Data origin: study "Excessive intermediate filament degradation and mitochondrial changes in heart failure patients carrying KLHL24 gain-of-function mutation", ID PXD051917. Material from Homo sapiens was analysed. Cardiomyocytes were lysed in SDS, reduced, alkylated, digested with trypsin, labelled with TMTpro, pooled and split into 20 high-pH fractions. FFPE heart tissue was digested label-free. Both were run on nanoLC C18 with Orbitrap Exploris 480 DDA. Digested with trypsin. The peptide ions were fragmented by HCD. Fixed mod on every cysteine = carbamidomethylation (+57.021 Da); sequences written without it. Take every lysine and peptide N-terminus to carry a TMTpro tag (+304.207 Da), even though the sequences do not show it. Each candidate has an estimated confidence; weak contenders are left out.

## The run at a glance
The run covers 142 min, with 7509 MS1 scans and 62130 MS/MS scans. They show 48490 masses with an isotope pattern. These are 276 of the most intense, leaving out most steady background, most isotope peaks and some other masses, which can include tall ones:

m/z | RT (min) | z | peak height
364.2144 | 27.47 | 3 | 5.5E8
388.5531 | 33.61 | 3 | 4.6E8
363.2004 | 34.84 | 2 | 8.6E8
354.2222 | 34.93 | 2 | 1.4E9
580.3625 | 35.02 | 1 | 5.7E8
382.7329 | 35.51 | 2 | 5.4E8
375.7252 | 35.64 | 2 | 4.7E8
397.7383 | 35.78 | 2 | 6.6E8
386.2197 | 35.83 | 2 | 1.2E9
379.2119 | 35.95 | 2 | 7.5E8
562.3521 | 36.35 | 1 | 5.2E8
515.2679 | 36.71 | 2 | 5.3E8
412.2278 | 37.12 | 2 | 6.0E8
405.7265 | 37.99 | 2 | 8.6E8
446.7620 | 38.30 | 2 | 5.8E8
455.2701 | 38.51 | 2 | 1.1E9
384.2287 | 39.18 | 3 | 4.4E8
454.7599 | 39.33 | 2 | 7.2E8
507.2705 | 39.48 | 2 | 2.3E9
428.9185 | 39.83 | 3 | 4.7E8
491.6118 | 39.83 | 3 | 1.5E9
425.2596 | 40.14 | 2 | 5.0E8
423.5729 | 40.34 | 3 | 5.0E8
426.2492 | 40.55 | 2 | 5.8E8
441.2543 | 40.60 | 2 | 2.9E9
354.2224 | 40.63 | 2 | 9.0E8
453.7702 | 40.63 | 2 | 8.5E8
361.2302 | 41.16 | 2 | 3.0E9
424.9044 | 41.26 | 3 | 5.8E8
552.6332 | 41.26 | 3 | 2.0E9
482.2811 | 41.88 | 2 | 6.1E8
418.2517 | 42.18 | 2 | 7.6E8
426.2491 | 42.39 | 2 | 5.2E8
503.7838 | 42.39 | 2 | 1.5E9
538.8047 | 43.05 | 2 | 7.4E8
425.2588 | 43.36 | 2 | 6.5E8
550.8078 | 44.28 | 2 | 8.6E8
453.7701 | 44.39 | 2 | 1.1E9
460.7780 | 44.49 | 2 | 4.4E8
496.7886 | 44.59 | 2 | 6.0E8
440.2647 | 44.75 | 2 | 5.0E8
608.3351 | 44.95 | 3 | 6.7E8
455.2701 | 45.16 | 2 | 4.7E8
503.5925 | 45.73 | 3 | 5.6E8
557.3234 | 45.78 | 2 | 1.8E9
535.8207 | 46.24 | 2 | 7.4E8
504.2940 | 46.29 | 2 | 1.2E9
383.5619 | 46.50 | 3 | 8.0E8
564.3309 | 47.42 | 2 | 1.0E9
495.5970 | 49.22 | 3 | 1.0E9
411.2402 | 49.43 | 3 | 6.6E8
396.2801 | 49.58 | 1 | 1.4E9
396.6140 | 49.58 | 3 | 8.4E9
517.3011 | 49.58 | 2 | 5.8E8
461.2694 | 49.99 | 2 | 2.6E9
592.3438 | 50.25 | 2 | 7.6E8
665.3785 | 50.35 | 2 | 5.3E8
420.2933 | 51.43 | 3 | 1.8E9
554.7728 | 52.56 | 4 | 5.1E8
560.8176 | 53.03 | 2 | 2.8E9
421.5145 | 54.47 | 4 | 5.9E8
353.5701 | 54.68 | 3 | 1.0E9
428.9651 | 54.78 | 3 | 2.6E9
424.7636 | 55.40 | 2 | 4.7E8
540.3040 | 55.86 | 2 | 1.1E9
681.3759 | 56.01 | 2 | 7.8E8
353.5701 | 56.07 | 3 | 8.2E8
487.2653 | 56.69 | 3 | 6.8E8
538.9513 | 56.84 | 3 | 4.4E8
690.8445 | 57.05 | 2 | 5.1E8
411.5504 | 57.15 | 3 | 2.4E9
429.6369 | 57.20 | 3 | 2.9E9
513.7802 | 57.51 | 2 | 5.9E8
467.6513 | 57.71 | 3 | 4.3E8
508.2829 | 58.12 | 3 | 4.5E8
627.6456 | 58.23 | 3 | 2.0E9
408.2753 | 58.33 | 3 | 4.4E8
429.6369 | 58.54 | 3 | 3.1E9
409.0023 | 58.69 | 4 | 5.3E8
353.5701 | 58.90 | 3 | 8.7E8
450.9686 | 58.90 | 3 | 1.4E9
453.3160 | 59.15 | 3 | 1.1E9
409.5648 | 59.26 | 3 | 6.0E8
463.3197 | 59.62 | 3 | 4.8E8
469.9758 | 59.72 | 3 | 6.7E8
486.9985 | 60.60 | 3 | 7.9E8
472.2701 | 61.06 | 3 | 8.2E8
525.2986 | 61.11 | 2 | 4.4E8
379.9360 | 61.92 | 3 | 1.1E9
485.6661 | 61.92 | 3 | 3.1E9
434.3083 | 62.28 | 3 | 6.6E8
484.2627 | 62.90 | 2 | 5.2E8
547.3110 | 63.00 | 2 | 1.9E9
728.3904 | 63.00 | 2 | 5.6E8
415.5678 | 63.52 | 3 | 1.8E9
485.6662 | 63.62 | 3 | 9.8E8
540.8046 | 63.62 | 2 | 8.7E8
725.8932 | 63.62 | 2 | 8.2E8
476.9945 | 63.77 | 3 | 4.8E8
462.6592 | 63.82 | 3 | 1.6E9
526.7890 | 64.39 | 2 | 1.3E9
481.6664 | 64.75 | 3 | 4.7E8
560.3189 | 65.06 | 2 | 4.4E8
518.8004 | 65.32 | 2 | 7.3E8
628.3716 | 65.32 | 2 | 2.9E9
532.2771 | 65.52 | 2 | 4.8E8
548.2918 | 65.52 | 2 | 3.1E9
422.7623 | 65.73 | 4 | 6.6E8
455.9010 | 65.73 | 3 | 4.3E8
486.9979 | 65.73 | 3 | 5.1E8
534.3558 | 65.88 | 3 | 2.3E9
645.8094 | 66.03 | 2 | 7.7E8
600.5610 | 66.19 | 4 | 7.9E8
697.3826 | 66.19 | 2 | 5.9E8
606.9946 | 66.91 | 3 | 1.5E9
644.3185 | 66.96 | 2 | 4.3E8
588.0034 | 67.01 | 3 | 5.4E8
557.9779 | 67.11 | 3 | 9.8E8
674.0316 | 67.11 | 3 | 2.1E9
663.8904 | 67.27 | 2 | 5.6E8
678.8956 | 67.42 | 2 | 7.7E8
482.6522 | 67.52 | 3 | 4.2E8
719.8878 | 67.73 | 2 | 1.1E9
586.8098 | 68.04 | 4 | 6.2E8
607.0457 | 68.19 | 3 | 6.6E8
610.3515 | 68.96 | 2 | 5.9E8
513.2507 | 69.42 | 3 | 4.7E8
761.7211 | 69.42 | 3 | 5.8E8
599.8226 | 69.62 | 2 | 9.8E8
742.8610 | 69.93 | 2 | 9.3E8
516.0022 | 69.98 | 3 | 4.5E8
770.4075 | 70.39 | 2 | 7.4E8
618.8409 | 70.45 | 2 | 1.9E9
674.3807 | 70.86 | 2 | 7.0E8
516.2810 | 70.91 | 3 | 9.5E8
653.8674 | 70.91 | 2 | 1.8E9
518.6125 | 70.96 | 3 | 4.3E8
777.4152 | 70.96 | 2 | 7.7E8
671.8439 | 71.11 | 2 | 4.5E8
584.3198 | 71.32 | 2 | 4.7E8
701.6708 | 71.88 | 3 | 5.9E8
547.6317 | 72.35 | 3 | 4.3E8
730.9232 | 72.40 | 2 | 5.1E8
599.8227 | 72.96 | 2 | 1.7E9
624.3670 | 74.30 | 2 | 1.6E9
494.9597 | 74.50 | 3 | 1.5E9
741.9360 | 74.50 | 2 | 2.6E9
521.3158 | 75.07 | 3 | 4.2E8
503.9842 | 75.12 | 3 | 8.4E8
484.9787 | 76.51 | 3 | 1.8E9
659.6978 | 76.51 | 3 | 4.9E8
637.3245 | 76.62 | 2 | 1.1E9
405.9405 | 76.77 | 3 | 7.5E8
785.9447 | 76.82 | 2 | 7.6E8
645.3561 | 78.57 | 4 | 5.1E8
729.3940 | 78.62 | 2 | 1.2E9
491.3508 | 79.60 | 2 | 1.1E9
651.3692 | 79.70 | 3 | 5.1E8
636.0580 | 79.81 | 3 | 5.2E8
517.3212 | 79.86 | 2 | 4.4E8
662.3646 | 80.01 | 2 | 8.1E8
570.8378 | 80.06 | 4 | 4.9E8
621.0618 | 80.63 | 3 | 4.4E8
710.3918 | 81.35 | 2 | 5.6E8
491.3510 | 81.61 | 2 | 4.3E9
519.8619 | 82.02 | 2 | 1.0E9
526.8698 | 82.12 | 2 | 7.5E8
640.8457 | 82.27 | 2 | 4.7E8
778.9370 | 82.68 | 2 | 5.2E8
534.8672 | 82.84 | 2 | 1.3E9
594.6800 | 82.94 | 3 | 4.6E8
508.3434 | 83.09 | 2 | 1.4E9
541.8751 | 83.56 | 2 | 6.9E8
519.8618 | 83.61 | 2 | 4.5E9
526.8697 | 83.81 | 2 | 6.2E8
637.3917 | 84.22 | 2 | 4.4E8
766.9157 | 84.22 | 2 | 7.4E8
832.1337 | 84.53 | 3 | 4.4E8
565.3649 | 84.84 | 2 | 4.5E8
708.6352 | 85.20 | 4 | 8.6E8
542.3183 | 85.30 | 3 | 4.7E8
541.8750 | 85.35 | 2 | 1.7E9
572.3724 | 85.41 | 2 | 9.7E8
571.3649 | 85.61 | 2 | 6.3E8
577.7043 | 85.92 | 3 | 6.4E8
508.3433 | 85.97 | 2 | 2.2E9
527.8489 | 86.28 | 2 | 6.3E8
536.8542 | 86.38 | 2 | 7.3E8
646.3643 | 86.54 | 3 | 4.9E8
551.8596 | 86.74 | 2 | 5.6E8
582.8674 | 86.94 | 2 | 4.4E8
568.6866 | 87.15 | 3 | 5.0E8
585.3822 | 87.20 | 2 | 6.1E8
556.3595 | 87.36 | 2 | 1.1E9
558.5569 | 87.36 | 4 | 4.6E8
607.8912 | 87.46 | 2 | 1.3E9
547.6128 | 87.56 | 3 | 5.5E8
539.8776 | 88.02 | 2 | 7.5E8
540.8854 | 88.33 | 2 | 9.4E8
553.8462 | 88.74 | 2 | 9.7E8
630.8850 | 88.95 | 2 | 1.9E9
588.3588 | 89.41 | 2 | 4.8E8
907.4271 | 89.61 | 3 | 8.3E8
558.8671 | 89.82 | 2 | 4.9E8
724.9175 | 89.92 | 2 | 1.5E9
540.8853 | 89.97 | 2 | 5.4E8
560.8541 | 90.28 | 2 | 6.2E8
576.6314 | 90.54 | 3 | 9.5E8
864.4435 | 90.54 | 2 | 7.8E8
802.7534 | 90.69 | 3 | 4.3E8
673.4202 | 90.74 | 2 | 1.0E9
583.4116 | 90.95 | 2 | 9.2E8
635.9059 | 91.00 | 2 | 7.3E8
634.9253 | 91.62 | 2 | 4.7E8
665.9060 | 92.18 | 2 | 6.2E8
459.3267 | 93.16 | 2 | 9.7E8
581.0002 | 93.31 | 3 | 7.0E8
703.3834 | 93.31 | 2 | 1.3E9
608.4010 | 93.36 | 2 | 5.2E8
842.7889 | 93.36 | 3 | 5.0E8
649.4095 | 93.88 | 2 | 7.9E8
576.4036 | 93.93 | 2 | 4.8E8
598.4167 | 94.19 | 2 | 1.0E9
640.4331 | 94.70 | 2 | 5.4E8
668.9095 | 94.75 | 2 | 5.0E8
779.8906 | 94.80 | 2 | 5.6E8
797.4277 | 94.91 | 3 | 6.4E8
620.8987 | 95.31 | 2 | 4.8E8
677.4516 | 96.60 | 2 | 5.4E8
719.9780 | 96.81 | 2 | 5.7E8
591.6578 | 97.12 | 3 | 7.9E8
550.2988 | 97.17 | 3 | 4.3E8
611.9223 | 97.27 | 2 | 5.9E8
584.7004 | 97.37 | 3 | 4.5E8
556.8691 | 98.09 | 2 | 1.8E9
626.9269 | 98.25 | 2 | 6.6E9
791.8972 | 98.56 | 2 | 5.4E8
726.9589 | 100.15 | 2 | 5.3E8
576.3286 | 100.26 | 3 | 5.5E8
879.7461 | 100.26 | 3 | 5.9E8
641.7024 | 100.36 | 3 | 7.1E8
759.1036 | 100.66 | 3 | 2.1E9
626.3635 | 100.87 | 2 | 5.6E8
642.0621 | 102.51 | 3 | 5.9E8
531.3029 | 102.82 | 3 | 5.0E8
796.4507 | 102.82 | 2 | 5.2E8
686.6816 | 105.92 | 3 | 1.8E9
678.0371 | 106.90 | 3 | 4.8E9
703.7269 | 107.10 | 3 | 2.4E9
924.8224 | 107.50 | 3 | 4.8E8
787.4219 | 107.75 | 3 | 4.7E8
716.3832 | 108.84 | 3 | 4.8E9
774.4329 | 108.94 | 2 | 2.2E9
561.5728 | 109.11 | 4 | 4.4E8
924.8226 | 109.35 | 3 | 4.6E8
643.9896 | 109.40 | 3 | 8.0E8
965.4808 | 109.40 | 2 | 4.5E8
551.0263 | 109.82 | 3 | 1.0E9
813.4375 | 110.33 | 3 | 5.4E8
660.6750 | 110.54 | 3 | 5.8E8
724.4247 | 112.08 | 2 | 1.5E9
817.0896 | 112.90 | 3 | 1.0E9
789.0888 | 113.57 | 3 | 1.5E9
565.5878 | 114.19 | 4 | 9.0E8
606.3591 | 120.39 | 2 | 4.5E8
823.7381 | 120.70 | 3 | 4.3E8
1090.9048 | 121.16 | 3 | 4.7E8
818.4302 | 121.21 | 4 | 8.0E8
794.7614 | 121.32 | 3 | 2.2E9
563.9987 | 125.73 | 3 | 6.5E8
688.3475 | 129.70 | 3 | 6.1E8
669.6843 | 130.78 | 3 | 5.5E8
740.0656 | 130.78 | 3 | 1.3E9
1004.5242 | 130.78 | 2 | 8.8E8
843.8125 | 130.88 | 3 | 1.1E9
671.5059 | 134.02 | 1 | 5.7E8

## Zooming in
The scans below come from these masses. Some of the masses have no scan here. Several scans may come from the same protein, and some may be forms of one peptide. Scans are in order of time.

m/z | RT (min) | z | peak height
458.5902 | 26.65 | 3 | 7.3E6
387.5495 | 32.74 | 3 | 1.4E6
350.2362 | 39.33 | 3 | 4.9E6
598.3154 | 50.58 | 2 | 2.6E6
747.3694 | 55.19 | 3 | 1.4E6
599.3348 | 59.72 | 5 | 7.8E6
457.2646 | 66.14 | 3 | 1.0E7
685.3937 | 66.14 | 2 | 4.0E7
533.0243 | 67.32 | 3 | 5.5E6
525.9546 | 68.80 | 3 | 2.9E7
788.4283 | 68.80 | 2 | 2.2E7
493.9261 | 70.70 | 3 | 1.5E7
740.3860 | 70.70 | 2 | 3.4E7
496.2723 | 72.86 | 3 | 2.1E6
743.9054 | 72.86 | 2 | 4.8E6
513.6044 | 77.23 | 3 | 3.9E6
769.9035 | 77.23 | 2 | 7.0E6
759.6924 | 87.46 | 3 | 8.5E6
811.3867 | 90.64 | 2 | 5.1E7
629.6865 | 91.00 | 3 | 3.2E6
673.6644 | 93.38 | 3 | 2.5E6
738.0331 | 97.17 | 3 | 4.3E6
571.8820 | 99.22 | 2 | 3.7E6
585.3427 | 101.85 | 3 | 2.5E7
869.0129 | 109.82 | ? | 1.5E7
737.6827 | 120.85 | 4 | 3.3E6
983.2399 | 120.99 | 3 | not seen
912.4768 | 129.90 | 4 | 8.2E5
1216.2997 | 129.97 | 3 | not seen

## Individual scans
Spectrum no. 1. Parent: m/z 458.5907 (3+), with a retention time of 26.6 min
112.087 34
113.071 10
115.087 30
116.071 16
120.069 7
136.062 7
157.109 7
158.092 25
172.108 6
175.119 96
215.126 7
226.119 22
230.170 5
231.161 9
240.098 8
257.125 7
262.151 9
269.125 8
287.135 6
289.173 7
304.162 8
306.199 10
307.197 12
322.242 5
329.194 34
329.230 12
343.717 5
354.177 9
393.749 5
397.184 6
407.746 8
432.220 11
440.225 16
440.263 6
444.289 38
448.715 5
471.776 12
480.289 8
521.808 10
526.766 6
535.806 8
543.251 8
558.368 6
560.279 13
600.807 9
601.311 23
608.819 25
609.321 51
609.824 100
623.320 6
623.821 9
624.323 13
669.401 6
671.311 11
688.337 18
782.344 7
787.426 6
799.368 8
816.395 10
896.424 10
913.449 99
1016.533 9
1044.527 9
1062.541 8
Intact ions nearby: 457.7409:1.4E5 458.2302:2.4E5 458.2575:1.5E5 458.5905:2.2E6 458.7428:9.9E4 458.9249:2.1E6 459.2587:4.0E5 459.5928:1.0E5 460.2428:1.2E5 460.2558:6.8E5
Likeliest peptide: RPQQQQER
Probability correct: 99%
From: Rho guanine nucleotide exchange factor 17 (ARHGEF17, Q96PE2)
Peak labels: {"y7": 913.449, "y1": 175.119, "R-NH3 immonium": 112.087, "y1-NH3": 158.092, "y5": 688.337, "y4": 560.279, "b5^2+": 471.776, "y5-NH3": 671.311, "y3": 432.220, "y7-NH3": 896.424, "y6": 816.395, "b1^2+": 231.161, "PQQ internal": 354.177, "b6^2+": 535.806, "b4^2+": 407.746, "y2": 304.162, "y4-NH3": 543.251, "y6-NH3": 799.368, "y1-H2O": 157.109, "b2": 558.368, "b3-NH3": 669.401, "y2-NH3": 287.135, "b3^2+": 343.717, "y7-NH3^2+": 448.715}

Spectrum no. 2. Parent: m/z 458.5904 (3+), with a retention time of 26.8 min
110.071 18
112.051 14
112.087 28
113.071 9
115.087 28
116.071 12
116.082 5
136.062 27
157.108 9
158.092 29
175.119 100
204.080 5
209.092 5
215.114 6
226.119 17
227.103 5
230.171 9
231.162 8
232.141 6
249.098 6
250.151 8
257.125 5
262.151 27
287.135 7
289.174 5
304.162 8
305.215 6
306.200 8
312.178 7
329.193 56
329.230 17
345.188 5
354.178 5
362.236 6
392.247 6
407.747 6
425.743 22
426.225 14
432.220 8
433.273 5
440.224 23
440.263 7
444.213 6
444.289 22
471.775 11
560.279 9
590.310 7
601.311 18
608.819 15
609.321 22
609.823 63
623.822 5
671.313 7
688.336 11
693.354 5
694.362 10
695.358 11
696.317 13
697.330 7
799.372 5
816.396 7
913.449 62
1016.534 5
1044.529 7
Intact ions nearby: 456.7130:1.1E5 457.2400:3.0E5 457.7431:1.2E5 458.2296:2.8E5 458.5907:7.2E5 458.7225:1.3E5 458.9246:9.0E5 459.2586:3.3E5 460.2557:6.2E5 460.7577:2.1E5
The same precursor as scan 1 and at about the same time. The peaks in common include that scan's b5^2+, y1, y2, y3, y4, y5, y6 and y7.
Likeliest peptide: RPQQQQER
Probability correct: 99%
From: Rho guanine nucleotide exchange factor 17 (ARHGEF17, Q96PE2)
Peak labels: {"y1": 175.119, "y7": 913.449, "y1-NH3": 158.092, "R-NH3 immonium": 112.087, "y5": 688.336, "b5^2+": 471.775, "y1-H2O": 157.108, "y4": 560.279, "y3": 432.220, "b1^2+": 231.162, "y2": 304.162, "y6": 816.396, "y5-NH3": 671.313, "y2-NH3": 287.135, "b4^2+": 407.747, "whole tag": 305.215, "y6-NH3": 799.372, "PQQ internal": 354.178}

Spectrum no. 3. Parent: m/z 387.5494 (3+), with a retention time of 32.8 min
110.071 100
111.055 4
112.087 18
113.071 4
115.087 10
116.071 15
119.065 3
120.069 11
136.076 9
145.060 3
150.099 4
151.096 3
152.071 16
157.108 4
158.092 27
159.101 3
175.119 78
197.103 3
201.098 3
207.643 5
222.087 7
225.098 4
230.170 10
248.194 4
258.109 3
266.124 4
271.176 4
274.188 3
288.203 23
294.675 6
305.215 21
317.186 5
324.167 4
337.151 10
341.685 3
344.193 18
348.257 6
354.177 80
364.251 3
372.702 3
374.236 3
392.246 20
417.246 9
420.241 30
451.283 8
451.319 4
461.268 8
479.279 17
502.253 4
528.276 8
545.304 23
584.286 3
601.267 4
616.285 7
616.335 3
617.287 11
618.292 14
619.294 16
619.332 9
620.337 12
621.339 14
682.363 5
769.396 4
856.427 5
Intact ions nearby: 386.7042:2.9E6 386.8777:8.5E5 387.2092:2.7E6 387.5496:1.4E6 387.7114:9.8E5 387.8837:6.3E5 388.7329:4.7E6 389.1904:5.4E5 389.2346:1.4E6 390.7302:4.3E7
Likeliest peptide: SSHQELR
Probability correct: 99%
From: Rho guanine nucleotide exchange factor 17 (ARHGEF17, Q96PE2)
Peak labels: {"H immonium": 110.071, "y1": 175.119, "y1-NH3": 158.092, "y4": 545.304, "y2": 288.203, "whole tag": 305.215, "b1": 392.246, "R-NH3 immonium": 112.087, "b2": 479.279, "y3": 417.246, "b2-H2O": 461.268, "a2": 451.283, "y4-NH3": 528.276, "y5": 682.363, "SH internal": 225.098, "HQ internal": 266.124, "y2-NH3": 271.176, "y6": 769.396, "y1-H2O": 157.108, "y5^2+": 341.685, "b3": 616.335, "QE internal": 258.109, "a1": 364.251, "SH-CO internal": 197.103, "b4^2+": 372.702}

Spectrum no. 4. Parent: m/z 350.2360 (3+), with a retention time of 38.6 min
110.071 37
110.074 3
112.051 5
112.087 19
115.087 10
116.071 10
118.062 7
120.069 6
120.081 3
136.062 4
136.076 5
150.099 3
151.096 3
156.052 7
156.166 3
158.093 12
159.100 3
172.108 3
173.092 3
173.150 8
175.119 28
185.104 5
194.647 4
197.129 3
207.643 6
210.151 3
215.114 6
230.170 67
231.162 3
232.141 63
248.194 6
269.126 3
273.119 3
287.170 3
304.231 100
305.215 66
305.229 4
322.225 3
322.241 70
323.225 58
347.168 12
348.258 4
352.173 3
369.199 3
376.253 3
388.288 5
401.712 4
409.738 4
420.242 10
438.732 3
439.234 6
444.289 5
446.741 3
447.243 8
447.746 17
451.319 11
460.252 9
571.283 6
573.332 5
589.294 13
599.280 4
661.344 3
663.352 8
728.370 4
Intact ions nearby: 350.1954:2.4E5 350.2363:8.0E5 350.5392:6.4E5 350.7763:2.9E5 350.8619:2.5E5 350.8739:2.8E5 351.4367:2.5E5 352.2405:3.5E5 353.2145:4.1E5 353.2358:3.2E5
Likeliest peptide: no reliable match

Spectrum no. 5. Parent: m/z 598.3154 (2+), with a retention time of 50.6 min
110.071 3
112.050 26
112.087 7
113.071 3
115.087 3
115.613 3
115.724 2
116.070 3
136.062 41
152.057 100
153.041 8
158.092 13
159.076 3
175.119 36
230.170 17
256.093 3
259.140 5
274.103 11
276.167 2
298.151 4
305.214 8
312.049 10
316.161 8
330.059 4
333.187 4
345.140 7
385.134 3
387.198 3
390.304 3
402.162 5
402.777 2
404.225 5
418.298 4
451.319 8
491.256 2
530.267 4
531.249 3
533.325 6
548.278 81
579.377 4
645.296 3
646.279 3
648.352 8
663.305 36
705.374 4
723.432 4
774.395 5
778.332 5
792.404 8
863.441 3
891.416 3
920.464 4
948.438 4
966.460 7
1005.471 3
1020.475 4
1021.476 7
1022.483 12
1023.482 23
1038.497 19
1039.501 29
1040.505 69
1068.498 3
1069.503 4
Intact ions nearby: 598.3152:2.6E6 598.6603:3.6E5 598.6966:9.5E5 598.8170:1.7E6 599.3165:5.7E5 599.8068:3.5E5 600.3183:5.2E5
Likeliest peptide: LDDGSAGTR
Probability correct: 99%
From: Rho guanine nucleotide exchange factor 17 (ARHGEF17, Q96PE2)
Peak labels: {"y6": 548.278, "y1": 175.119, "y7": 663.305, "y1-NH3": 158.092, "whole tag": 305.214, "b3": 648.352, "y3-NH3": 316.161, "b5": 792.404, "R-NH3 immonium": 112.087, "b2": 533.325, "y8": 778.332, "y2-NH3": 259.140, "b5-H2O": 774.395, "y4": 404.225, "b1": 418.298, "b4": 705.374, "y6-H2O": 530.267, "y3": 333.187, "b7": 920.464, "y4-NH3": 387.198, "b6": 863.441, "a1": 390.304, "y7-NH3": 646.279, "y6-NH3": 531.249, "y7-H2O": 645.296, "y2": 276.167, "y5": 491.256}

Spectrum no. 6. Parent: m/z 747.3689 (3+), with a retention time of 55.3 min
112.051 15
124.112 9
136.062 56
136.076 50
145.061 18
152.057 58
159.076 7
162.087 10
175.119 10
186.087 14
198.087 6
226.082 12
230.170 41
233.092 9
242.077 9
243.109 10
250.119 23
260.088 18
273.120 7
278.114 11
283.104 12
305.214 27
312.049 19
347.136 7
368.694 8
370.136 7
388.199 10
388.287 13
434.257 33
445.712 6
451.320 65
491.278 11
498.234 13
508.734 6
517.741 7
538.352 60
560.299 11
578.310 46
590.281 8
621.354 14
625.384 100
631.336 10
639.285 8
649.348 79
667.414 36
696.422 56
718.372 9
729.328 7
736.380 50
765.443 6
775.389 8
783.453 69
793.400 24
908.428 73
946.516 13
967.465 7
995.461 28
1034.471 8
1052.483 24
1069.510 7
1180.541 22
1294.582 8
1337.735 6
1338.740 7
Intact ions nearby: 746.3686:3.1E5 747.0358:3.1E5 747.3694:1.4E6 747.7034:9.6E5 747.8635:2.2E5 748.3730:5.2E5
Likeliest peptide: EGSASGDSGQNYSASSK
Probability correct: 99%
From: Intraflagellar transport protein 88 homolog (IFT88, Q13099)
Peak labels: {"y3": 625.384, "b4": 649.348, "b7": 908.428, "y5": 783.453, "y1": 451.320, "y2": 538.352, "y4": 696.422, "Y immonium": 136.076, "b5": 736.380, "b3": 578.310, "b1": 434.257, "b8": 995.461, "whole tag": 305.214, "b6": 793.400, "b9": 1052.483, "NY-CO internal": 250.119, "b10": 1180.541, "SGD internal": 260.088, "GS internal": 145.061, "a4": 621.354, "GQ internal": 186.087, "y6": 946.516, "b3-H2O": 560.299, "b2": 491.278, "NY internal": 278.114, "QN internal": 243.109, "b4-H2O": 631.336, "SGD-H2O internal": 242.077, "b5-H2O": 718.372, "b6-H2O": 775.389, "b9-H2O": 1034.471, "b11": 1294.582, "SA internal": 159.076, "a8": 967.465, "SGQ internal": 273.120, "y5-H2O": 765.443}

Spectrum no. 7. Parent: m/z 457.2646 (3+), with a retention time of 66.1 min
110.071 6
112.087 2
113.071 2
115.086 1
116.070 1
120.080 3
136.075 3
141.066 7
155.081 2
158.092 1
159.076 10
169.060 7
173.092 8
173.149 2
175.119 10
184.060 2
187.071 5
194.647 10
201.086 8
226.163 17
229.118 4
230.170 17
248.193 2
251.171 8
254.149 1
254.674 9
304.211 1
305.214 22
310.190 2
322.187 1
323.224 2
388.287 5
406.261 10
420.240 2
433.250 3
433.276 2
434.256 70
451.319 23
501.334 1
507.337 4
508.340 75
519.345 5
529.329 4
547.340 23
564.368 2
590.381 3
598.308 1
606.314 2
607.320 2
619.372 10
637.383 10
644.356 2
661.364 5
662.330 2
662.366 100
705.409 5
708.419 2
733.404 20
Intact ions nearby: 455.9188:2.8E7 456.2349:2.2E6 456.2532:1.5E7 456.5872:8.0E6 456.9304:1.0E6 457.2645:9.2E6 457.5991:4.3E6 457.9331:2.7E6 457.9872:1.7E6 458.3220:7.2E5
Likeliest peptide: EIDAEGK
Probability correct: 99%
From: Mitochondrial import receptor subunit TOM70 (TOMM70, O94826)
Peak labels: {"b3": 662.366, "y2": 508.340, "b1": 434.256, "y1": 451.319, "b2": 547.340, "whole tag": 305.214, "b4": 733.404, "y1^2+": 226.163, "y3": 637.383, "a1": 406.261, "DA-CO internal": 159.076, "y3-H2O": 619.372, "y2^2+": 254.674, "AE-CO internal": 173.092, "AE internal": 201.086, "a2": 519.345, "DA internal": 187.071, "a4": 705.409, "ID internal": 229.118, "b2-H2O": 529.329, "y4": 708.419, "b3-H2O": 644.356, "y3-H2O^2+": 310.190}

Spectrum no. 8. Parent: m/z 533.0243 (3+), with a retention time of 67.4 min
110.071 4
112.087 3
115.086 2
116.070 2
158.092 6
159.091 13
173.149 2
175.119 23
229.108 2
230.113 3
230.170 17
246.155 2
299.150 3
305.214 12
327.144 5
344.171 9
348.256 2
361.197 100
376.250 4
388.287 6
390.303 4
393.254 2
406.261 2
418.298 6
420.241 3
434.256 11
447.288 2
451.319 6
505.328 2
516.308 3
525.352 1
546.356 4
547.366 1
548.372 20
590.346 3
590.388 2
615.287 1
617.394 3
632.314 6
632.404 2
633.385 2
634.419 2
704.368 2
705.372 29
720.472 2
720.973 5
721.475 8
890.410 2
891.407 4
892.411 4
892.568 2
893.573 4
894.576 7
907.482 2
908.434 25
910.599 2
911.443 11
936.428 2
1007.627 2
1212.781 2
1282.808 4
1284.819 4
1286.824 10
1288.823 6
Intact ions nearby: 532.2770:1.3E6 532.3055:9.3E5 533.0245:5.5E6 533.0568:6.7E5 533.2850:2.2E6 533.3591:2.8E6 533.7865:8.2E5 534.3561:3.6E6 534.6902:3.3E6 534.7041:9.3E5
Likeliest peptide: IAGKAPK
Probability correct: 55%
From: Rho guanine nucleotide exchange factor 17 (ARHGEF17, Q96PE2), if the peptide is right
Peak labels: {"y2": 548.372, "whole tag": 305.214, "y1": 451.319, "b1": 418.298, "b3": 546.356, "a1": 390.303, "y6^2+": 590.388, "b5^2+": 525.352}

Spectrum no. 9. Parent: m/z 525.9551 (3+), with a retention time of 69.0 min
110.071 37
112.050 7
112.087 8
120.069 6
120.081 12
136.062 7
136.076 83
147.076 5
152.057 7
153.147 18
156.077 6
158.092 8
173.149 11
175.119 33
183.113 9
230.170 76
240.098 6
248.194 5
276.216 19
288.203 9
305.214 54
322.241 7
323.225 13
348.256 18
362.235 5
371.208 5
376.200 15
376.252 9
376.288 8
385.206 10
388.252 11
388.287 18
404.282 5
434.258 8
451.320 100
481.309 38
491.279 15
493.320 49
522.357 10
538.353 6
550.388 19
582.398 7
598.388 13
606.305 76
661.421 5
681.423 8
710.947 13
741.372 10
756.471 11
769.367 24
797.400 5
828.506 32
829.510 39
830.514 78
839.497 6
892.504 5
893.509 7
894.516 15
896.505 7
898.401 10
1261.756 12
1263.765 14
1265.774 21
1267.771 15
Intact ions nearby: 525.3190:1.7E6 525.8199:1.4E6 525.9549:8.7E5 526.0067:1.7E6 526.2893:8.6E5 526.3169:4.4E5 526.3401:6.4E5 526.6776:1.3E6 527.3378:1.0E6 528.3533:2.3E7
Likeliest peptide: ADDYEQVK
Probability correct: 99%
From: V-type proton ATPase subunit d 1 (ATP6V0D1, P61421)
Peak labels: {"y1": 451.320, "Y immonium": 136.076, "b3": 606.305, "whole tag": 305.214, "b4": 769.367, "y2": 550.388, "a1": 348.256, "b2": 491.279, "a4": 741.372, "b1": 376.252, "y3-NH3": 661.421}

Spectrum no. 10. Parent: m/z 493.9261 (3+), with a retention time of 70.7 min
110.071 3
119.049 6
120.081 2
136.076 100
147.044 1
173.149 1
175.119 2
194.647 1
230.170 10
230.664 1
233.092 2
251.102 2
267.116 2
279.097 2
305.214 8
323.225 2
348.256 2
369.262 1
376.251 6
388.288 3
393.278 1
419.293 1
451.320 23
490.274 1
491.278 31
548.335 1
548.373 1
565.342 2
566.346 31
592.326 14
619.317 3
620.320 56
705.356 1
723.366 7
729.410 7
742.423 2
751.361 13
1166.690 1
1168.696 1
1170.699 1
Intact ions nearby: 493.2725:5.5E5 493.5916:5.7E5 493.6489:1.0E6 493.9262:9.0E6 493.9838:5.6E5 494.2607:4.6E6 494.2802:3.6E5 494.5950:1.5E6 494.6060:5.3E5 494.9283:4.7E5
Likeliest peptide: ADEMYDK
Probability correct: 99%
From: Mitochondrial import receptor subunit TOM70 (TOMM70, O94826)
Peak labels: {"Y immonium": 136.076, "b3": 620.320, "b2": 491.278, "y2": 566.346, "y1": 451.320, "a3": 592.326, "b4": 751.361, "whole tag": 305.214, "a4": 723.366, "y3": 729.410, "b1": 376.251, "YD-CO internal": 251.102, "YD internal": 279.097, "a1": 348.256, "y2-H2O": 548.335}

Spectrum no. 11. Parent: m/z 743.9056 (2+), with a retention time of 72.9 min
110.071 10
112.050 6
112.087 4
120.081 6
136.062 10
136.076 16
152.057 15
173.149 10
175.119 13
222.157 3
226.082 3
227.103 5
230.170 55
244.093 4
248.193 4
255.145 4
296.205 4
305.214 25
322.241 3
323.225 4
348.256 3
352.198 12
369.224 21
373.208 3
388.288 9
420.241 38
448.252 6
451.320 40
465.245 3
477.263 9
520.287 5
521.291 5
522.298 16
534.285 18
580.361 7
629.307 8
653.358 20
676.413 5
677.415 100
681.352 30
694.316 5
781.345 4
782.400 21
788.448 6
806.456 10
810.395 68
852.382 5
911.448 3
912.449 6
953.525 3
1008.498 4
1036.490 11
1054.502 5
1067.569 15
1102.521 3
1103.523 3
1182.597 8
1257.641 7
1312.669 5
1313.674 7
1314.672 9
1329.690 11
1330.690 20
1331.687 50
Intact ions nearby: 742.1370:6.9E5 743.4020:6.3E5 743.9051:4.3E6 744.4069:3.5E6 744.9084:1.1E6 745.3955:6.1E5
Likeliest peptide: DGGFEPEK
Probability correct: 99%
From: Rho guanine nucleotide exchange factor 17 (ARHGEF17, Q96PE2)
Peak labels: {"y3": 677.415, "b5": 810.395, "y1": 451.320, "b1": 420.241, "b4": 681.352, "whole tag": 305.214, "a5": 782.400, "a4": 653.358, "b3": 534.285, "y7": 1067.569, "b7": 1036.490, "y4": 806.456, "b2": 477.263, "y2": 580.361, "y4-H2O": 788.448, "F immonium": 120.081, "EP internal": 227.103, "a7": 1008.498, "y5": 953.525}

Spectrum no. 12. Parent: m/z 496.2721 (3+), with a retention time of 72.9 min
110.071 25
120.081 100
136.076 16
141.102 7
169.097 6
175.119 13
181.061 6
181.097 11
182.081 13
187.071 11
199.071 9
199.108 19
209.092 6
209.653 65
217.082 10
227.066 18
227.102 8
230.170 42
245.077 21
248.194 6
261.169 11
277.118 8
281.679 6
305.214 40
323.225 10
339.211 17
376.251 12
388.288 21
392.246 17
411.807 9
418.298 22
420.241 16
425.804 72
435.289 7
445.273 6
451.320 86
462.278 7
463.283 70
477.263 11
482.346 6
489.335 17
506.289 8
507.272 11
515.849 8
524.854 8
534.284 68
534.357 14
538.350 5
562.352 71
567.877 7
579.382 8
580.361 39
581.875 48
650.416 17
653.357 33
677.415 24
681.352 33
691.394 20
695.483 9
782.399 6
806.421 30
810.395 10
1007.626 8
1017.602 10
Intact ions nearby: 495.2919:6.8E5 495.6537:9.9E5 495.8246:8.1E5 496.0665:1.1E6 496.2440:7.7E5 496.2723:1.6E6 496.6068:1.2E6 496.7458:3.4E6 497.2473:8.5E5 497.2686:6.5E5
The same neutral mass as scan 11, in a different charge state and at about the same time. Shared peaks include scan 11's b1, b2, b3, b4, b5, y1, y2 and y3.
Likeliest peptide: DGGFEPEK
Probability correct: 99%
From: Rho guanine nucleotide exchange factor 17 (ARHGEF17, Q96PE2)
Peak labels: {"F immonium": 120.081, "y1": 451.320, "y2-H2O": 562.352, "b3": 534.284, "whole tag": 305.214, "y2": 580.361, "b4": 681.352, "a4": 653.357, "y3": 677.415, "a1": 392.246, "y3^2+": 339.211, "b1": 420.241, "b2": 477.263, "b5": 810.395, "a3": 506.289, "y2-H2O^2+": 281.679, "a5": 782.399}

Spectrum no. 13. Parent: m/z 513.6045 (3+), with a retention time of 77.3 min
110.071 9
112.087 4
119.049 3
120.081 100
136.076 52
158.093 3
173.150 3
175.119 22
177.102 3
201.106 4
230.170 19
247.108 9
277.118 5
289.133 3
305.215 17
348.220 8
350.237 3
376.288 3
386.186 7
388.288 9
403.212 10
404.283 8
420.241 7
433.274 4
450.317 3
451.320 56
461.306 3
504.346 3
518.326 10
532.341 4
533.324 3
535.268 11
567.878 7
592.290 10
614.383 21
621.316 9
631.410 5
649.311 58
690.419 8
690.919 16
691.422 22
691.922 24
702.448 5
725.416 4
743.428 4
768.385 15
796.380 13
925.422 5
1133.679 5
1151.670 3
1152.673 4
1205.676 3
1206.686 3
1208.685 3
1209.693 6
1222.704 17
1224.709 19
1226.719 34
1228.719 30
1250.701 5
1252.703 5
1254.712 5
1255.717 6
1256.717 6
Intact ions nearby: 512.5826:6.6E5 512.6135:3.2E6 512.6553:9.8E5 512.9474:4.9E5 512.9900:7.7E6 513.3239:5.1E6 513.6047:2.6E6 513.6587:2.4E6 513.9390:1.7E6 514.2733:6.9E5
Likeliest peptide: DDGGFEYK
Probability correct: 99%
From: Coatomer subunit gamma-2 (COPG2, Q9UBF2)
Peak labels: {"F immonium": 120.081, "b4": 649.311, "y1": 451.320, "Y immonium": 136.076, "y2": 614.383, "whole tag": 305.215, "a5": 768.385, "b5": 796.380, "b2": 535.268, "b3": 592.290, "a4": 621.316, "b1": 420.241, "b6": 925.422, "FE internal": 277.118, "y3-H2O": 725.416, "y3": 743.428}
Probable co-eluting peptide: VNLAKPMR (3+, m/z 512.99): y1 175.119, y3 403.212, b2 518.326, b3 631.410, b4 702.448, y7 1133.679

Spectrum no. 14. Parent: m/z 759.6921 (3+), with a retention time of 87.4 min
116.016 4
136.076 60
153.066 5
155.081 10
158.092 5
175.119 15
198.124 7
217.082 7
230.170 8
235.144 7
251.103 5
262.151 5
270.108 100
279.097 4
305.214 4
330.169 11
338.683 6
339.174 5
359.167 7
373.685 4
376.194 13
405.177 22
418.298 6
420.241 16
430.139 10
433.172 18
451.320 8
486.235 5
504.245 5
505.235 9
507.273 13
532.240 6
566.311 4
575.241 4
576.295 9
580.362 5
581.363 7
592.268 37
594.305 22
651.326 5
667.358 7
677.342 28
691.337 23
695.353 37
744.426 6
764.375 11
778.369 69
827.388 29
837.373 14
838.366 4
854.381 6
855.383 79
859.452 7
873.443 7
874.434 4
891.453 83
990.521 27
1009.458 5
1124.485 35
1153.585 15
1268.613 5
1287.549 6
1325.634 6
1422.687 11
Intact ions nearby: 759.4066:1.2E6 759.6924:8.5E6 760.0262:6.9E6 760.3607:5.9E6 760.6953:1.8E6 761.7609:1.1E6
Likeliest peptide: DSSTCPGDYVLSVSENSR
Probability correct: 99%
From: Crk-like protein (CRKL, P46109)
Peak labels: {"PGD internal": 270.108, "y8": 891.453, "b5": 855.383, "y7": 778.369, "Y immonium": 136.076, "y5": 592.268, "b4": 695.353, "b8": 1124.485, "a5": 827.388, "b4-H2O": 677.342, "y9": 990.521, "y6": 691.337, "b3": 594.305, "PGDY internal": 433.172, "b1": 420.241, "y1": 175.119, "y10": 1153.585, "b5-H2O": 837.373, "y3": 376.194, "b2": 507.273, "y13": 1422.687, "CPGD internal": 430.139, "PG internal": 155.081, "y4": 505.235, "b3-H2O": 576.295, "y3-NH3": 359.167, "SE internal": 217.082, "a4": 667.358, "y8-H2O": 873.443, "PGDYV internal": 532.240, "y12": 1325.634, "b9": 1287.549, "y1-NH3": 158.092, "y11": 1268.613, "DY-CO internal": 251.103, "y2": 262.151, "b7": 1009.458, "DY internal": 279.097, "y5-NH3": 575.241, "y8-NH3": 874.434, "whole tag": 305.214, "a3": 566.311}

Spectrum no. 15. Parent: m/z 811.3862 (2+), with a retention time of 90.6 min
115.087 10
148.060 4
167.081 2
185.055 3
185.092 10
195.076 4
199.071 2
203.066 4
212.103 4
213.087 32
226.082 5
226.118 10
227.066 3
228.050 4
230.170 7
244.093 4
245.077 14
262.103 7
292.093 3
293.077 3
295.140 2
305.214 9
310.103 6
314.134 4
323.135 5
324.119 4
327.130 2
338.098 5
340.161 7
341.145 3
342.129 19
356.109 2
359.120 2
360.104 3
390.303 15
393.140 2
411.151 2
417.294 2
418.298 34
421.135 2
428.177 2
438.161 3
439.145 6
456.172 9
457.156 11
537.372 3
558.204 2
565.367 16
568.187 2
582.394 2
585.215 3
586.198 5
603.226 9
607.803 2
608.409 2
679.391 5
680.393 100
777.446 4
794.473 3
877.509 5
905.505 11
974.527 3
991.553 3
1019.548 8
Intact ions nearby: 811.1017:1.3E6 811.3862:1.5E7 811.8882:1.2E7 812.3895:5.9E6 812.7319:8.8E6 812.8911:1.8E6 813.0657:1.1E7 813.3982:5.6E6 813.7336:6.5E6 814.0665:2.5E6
Likeliest peptide: IFDPQNPDENE
Probability correct: 98%
From: Crk-like protein (CRKL, P46109)
Peak labels: {"b3": 680.393, "b1": 418.298, "DP internal": 213.087, "PDE internal": 342.129, "b2": 565.367, "a1": 390.303, "y2-NH3": 245.077, "b5": 905.505, "PQ internal": 226.118, "DP-CO internal": 185.092, "whole tag": 305.214, "NPDE internal": 456.172, "y5": 603.226, "b6": 1019.548, "PQN internal": 340.161, "y2": 262.103, "y5-NH3": 586.198, "a5": 877.509, "y1": 148.060, "NP internal": 212.103, "y2-H2O": 244.093, "PDE-H2O internal": 324.119, "b4": 777.446, "DPQ internal": 341.145, "a6": 991.553, "a2": 537.372, "y5-H2O": 585.215, "NPD internal": 327.130, "DEN internal": 359.120}

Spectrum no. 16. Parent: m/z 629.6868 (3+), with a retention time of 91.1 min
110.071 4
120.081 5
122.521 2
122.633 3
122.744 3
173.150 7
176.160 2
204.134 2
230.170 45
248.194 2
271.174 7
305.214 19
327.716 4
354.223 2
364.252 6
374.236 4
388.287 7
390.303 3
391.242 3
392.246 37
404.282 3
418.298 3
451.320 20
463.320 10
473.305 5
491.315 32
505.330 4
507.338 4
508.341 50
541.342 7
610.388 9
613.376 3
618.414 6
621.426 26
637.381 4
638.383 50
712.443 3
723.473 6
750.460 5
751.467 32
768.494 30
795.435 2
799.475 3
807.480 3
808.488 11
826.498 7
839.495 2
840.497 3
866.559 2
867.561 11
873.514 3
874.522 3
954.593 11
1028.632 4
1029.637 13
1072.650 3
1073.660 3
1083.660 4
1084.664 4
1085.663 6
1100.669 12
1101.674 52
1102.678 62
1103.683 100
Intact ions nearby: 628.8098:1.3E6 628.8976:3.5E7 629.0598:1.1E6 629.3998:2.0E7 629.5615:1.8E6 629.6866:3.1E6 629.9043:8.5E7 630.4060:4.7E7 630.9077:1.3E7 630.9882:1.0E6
Likeliest peptide: VHLFQYPCSK
Probability correct: 50%
From: Echinoderm microtubule-associated protein-like 4 (EML4, Q9HC35), if the peptide is right
Peak labels: {"b4-H2O^2+": 392.246, "y1": 451.320, "whole tag": 305.214, "b2^2+": 271.174, "b2": 541.342, "F immonium": 120.081, "H immonium": 110.071, "b3^2+": 327.716, "b1": 404.282, "y4": 795.435}

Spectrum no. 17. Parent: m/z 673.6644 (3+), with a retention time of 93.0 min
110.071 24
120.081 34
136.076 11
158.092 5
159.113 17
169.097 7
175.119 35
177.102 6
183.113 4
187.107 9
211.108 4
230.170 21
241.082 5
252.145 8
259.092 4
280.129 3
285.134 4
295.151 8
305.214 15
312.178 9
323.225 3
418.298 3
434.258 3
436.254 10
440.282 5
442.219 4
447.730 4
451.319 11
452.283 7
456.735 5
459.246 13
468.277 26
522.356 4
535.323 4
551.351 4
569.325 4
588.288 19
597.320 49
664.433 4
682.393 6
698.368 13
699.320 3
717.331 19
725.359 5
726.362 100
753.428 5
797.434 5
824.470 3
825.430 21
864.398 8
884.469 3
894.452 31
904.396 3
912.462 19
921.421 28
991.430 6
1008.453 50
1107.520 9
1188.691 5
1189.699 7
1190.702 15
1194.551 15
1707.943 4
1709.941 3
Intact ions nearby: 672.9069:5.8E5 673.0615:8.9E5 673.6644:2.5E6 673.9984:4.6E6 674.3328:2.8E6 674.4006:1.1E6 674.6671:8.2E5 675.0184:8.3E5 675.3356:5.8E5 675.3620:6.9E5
Likeliest peptide: YEEVSVSGFEEFHR
Probability correct: 99%
From: Thioredoxin domain-containing protein 17 (TXNDC17, Q9BRA2)
Peak labels: {"b3": 726.362, "y8": 1008.453, "b2": 597.320, "y1": 175.119, "F immonium": 120.081, "b5-H2O": 894.452, "y7": 921.421, "b1": 468.277, "H immonium": 110.071, "b4": 825.430, "y5": 717.331, "y4": 588.288, "b5": 912.462, "VS-CO internal": 159.113, "whole tag": 305.214, "y10": 1194.551, "y3": 459.246, "a3": 698.368, "Y immonium": 136.076, "VS internal": 187.107, "y9": 1107.520, "y2": 312.178, "y2-NH3": 295.151, "y6": 864.398, "VS-H2O internal": 169.097, "y8-NH3": 991.430, "a4": 797.434, "EE-H2O internal": 241.082, "y1-NH3": 158.092, "a1": 440.282, "FH internal": 285.134, "a2": 569.325, "EE internal": 259.092, "y3-NH3": 442.219, "y5-H2O": 699.320, "y7-NH3": 904.396, "a5": 884.469}

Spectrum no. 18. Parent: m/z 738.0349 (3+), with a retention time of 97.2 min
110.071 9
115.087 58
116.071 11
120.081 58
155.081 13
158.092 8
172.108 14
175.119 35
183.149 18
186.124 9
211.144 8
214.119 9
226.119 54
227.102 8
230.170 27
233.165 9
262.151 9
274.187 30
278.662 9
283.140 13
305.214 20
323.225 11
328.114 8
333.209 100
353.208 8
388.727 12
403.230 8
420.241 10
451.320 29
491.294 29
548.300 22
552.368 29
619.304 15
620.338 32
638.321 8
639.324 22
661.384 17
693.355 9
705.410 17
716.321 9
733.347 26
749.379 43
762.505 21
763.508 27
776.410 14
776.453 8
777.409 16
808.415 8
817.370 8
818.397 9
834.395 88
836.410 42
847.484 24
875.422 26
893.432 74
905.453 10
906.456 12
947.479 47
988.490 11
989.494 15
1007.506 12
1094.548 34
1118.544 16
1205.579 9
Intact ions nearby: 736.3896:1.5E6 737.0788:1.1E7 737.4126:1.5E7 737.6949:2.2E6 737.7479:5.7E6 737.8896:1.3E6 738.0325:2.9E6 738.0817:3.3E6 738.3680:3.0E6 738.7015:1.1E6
Likeliest peptide: WEESGPQFITNSEEVR
Probability correct: 99%
From: Mitotic spindle assembly checkpoint protein MAD2A (MAD2L1, Q13257)
Peak labels: {"y7": 834.395, "b5": 893.432, "F immonium": 120.081, "PQ internal": 226.119, "y8": 947.479, "b3": 749.379, "b4": 836.410, "y1": 175.119, "y9": 1094.548, "b2": 620.338, "y2": 274.187, "b1": 491.294, "y6": 733.347, "b5-H2O": 875.422, "whole tag": 305.214, "b7": 1118.544, "y5": 619.304, "GPQ internal": 283.140, "GP internal": 155.081, "y6-NH3": 716.321, "y10-NH3": 1205.579, "b4-H2O": 818.397, "y1-NH3": 158.092, "y7-NH3": 817.370, "y3": 403.230, "a4": 808.415}
Probable co-eluting peptide: DQLDETVNVEPLTK (3+, m/z 737.08): y1 451.320, b2 548.300, y2 552.368, b3 661.384, y4 762.505, b4 776.410, b5 905.453

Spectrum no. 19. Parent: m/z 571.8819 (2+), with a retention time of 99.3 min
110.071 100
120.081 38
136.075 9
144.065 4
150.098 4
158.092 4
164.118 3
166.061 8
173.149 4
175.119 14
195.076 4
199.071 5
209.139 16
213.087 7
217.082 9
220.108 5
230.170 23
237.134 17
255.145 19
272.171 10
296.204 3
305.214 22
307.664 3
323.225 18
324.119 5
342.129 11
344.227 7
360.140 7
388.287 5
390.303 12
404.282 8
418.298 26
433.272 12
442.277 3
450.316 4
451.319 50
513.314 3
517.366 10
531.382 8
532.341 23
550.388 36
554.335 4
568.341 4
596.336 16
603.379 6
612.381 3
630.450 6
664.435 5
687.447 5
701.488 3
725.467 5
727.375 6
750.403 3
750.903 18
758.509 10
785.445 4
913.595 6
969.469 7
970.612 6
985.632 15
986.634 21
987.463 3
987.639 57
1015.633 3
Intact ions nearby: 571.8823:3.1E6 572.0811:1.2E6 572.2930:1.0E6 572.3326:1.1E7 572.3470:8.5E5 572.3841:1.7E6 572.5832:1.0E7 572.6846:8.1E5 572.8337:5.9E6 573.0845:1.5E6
Likeliest peptide: LIVAGLPR
Probability correct: 99%
From: Neogenin (NEO1, Q92859)
Peak labels: {"b1": 418.298, "whole tag": 305.214, "y2-NH3": 255.145, "y1": 175.119, "a1": 390.303, "b5": 758.509, "y2": 272.171, "b2": 531.382, "b3": 630.450, "y7": 725.467, "y1-NH3": 158.092, "y5": 513.314, "y4": 442.277, "b4": 701.488, "y6": 612.381}

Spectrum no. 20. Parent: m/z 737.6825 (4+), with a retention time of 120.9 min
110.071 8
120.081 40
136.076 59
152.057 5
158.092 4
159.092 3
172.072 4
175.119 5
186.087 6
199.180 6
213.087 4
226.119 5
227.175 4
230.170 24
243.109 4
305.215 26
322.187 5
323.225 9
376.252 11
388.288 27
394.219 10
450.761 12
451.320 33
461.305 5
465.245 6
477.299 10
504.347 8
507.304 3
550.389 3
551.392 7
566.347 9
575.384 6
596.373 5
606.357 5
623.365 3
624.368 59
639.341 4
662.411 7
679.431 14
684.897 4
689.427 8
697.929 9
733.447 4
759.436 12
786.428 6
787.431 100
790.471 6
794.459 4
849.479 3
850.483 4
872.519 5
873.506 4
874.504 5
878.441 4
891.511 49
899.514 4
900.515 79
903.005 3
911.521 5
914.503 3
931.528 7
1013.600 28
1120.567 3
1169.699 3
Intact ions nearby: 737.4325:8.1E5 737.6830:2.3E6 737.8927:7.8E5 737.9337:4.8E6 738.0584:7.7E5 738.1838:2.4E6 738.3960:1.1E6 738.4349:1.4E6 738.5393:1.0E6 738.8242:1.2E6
Likeliest peptide: ATFYLLIGNANAAKPDLDK
Probability correct: 99%
From: Mitochondrial import receptor subunit TOM70 (TOMM70, O94826)
Peak labels: {"b4": 787.431, "b5": 900.515, "b3": 624.368, "Y immonium": 136.076, "y5": 891.511, "F immonium": 120.081, "y1": 451.320, "b6": 1013.600, "whole tag": 305.215, "y3": 679.431, "a4": 759.436, "b1": 376.252, "b2": 477.299, "y7^2+": 697.929, "y2": 566.347, "AK internal": 504.347, "NAAK internal": 689.427, "y6^2+": 662.411, "y9^2+": 790.471, "NA internal": 186.087, "LL-CO internal": 199.180, "AAK internal": 575.384, "y12^2+": 911.521, "a5": 872.519, "b3-H2O": 606.357, "a3": 596.373, "y4": 794.459, "GN internal": 172.072, "GNA internal": 243.109, "PD internal": 213.087, "y8^2+": 733.447, "NA-CO internal": 158.092, "LL internal": 227.175, "y5-H2O": 873.506, "y12-NH3^2+": 903.005}

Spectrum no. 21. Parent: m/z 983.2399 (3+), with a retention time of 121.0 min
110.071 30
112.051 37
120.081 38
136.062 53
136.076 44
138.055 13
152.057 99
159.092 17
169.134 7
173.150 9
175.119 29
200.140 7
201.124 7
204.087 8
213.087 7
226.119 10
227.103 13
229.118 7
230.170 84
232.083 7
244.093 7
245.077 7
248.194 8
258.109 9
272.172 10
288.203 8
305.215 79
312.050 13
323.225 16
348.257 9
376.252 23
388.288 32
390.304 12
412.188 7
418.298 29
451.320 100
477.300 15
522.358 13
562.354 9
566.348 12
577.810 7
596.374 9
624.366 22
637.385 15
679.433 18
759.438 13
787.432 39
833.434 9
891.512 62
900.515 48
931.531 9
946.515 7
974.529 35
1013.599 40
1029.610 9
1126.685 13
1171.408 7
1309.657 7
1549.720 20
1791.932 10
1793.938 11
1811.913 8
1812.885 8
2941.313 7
Same neutral mass as scan 20, at another charge and at about the same time. Recurring here: that scan's b3, b4, b5, b6, y1, y2, y3 and y5.
Likeliest peptide: ATFYLLIGNANAAKPDLDK
Probability correct: 99%
From: Mitochondrial import receptor subunit TOM70 (TOMM70, O94826)
Peak labels: {"y1": 451.320, "whole tag": 305.215, "y5": 891.512, "b5": 900.515, "Y immonium": 136.076, "b6": 1013.599, "b4": 787.432, "F immonium": 120.081, "b1": 376.252, "b3": 624.366, "y3": 679.433, "b2": 477.300, "b7": 1126.685, "a4": 759.438, "y2": 566.348, "a3": 596.374, "a1": 348.257, "TFY internal": 412.188}

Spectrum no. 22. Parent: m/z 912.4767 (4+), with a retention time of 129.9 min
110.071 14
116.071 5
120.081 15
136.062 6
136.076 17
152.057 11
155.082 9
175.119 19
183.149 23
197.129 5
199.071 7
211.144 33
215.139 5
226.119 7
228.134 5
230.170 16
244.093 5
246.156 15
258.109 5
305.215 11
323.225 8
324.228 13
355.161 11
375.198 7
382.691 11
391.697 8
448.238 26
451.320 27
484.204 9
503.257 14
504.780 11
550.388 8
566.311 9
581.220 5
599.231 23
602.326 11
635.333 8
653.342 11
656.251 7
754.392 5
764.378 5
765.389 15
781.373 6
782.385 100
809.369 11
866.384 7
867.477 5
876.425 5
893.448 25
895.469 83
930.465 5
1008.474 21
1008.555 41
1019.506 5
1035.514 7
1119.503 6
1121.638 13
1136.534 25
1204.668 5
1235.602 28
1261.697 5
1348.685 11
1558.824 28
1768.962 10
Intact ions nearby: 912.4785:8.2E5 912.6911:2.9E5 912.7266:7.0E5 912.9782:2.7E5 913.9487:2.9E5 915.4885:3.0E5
Likeliest peptide: SSSSELLLTGPGAEEDPLPLIVQDQYVQEAR via the M+1 peak
Probability correct: 99%
From: Rho guanine nucleotide exchange factor 17 (ARHGEF17, Q96PE2)
Peak labels: {"b5": 782.385, "b6": 895.469, "b7": 1008.555, "PL internal": 211.144, "y10": 1235.602, "y13": 1558.824, "y7": 893.448, "y9": 1136.534, "PL-CO internal": 183.149, "PGAEED internal": 599.231, "y8": 1008.474, "y1": 175.119, "Y immonium": 136.076, "y2": 246.156, "y6": 765.389, "y4": 503.257, "b8": 1121.638, "LPL internal": 324.228, "y11": 1348.685, "y5": 602.326, "PGAE internal": 355.161, "b4": 653.342, "whole tag": 305.215, "y15": 1768.962, "GP internal": 155.082, "PGAEE internal": 484.204, "b3": 566.311, "b4-H2O": 635.333, "PGA internal": 226.119, "y3": 375.198, "y9-NH3": 1119.503, "QE internal": 258.109, "QD internal": 244.093, "VQ internal": 228.134, "LT internal": 215.139, "a5": 754.392, "b9-H2O": 1204.668, "b5-H2O": 764.378, "b10-H2O": 1261.697, "LT-H2O internal": 197.129, "y7-NH3": 876.425, "a6": 867.477}

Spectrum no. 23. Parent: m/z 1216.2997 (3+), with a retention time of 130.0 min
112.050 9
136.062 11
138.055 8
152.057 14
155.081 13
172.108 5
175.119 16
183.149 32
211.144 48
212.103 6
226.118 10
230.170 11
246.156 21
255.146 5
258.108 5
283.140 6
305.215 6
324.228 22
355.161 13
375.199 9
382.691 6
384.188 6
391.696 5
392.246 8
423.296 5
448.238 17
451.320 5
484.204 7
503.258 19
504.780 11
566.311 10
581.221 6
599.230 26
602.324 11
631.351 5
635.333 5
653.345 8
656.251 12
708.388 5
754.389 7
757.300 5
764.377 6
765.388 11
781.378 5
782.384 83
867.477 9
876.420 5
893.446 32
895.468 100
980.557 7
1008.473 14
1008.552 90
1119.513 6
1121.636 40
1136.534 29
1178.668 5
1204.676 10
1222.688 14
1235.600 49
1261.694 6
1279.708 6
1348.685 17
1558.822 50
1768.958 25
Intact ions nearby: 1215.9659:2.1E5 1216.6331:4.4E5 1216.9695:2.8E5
Likeliest peptide: SSSSELLLTGPGAEEDPLPLIVQDQYVQEAR via the M+1 peak
Probability correct: 99%
From: Rho guanine nucleotide exchange factor 17 (ARHGEF17, Q96PE2)
Peak labels: {"b6": 895.468, "b7": 1008.552, "b5": 782.384, "y13": 1558.822, "y10": 1235.600, "PL internal": 211.144, "b8": 1121.636, "y7": 893.446, "PL-CO internal": 183.149, "y9": 1136.534, "PGAEED internal": 599.230, "y15": 1768.958, "LPL internal": 324.228, "y2": 246.156, "y4": 503.258, "y11": 1348.685, "y1": 175.119, "y8": 1008.473, "b9": 1222.688, "PGAE internal": 355.161, "GP internal": 155.081, "y5": 602.324, "y6": 765.388, "PGA internal": 226.118, "b3": 566.311, "b9-H2O": 1204.676, "y3": 375.199, "a6": 867.477, "b1": 392.246, "b4": 653.345, "a7": 980.557, "PGAEE internal": 484.204, "a5": 754.389, "y9-NH3": 1119.513, "whole tag": 305.215, "b10-H2O": 1261.694, "b5-H2O": 764.377, "GPG internal": 212.103, "b10": 1279.708, "GPGA internal": 283.140, "b4-H2O": 635.333, "y7-NH3": 876.420, "PLIV internal": 423.296, "QE internal": 258.108}

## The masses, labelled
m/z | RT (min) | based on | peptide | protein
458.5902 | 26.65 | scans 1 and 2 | RPQQQQER | ARHGEF17
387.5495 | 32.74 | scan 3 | SSHQELR | ARHGEF17
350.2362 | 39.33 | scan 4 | unassigned | -
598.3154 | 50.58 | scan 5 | LDDGSAGTR | ARHGEF17
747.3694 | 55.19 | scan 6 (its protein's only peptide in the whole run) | EGSASGDSGQNYSASSK | IFT88 (rests on one peptide)
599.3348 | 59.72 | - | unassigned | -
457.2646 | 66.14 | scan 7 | EIDAEGK | TOMM70
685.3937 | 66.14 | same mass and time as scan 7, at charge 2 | EIDAEGK | TOMM70
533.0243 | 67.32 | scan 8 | IAGKAPK (uncertain) | ARHGEF17, if the peptide is right
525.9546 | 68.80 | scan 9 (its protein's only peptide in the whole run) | ADDYEQVK | ATP6V0D1 (rests on one peptide)
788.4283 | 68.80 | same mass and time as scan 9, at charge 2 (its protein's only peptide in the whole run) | ADDYEQVK | ATP6V0D1 (rests on one peptide)
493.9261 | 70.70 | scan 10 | ADEMYDK | TOMM70
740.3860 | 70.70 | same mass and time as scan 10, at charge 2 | ADEMYDK | TOMM70
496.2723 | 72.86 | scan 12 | DGGFEPEK | ARHGEF17
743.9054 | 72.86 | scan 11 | DGGFEPEK | ARHGEF17
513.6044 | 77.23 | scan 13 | DDGGFEYK | COPG2
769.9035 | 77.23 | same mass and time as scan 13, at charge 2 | DDGGFEYK | COPG2
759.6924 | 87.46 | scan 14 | DSSTCPGDYVLSVSENSR | CRKL
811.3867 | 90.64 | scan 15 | IFDPQNPDENE | CRKL
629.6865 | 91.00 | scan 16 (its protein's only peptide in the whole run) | VHLFQYPCSK (uncertain) | EML4, if the peptide is right (rests on one peptide)
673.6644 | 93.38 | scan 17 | YEEVSVSGFEEFHR | TXNDC17
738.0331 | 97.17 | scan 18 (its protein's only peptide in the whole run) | WEESGPQFITNSEEVR | MAD2L1 (rests on one peptide)
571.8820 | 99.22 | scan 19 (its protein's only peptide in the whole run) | LIVAGLPR | NEO1 (rests on one peptide)
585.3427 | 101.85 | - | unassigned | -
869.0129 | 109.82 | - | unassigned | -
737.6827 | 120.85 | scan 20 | ATFYLLIGNANAAKPDLDK | TOMM70
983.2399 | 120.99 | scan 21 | ATFYLLIGNANAAKPDLDK | TOMM70
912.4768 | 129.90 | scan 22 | SSSSELLLTGPGAEEDPLPLIVQDQYVQEAR via the M+1 peak | ARHGEF17
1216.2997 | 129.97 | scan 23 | SSSSELLLTGPGAEEDPLPLIVQDQYVQEAR via the M+1 peak | ARHGEF17

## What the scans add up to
- Scans 1, 2, 3, 5, 11, 12, 22 and 23: 5 peptides of Rho guanine nucleotide exchange factor 17 (ARHGEF17, Q96PE2). These scans cover residues 94-102, 199-206, 448-455, 566-596 and 929-935 of its 2063 residues. Scan 8 may belong here too.
- Scans 7, 10, 20 and 21: 3 peptides of Mitochondrial import receptor subunit TOM70 (TOMM70, O94826). These scans cover residues 320-326, 336-354 and 495-501 of its 608 residues.
- Scans 14 and 15: 2 peptides of Crk-like protein (CRKL, P46109). These scans cover residues 40-57 and 293-303 of its 303 residues.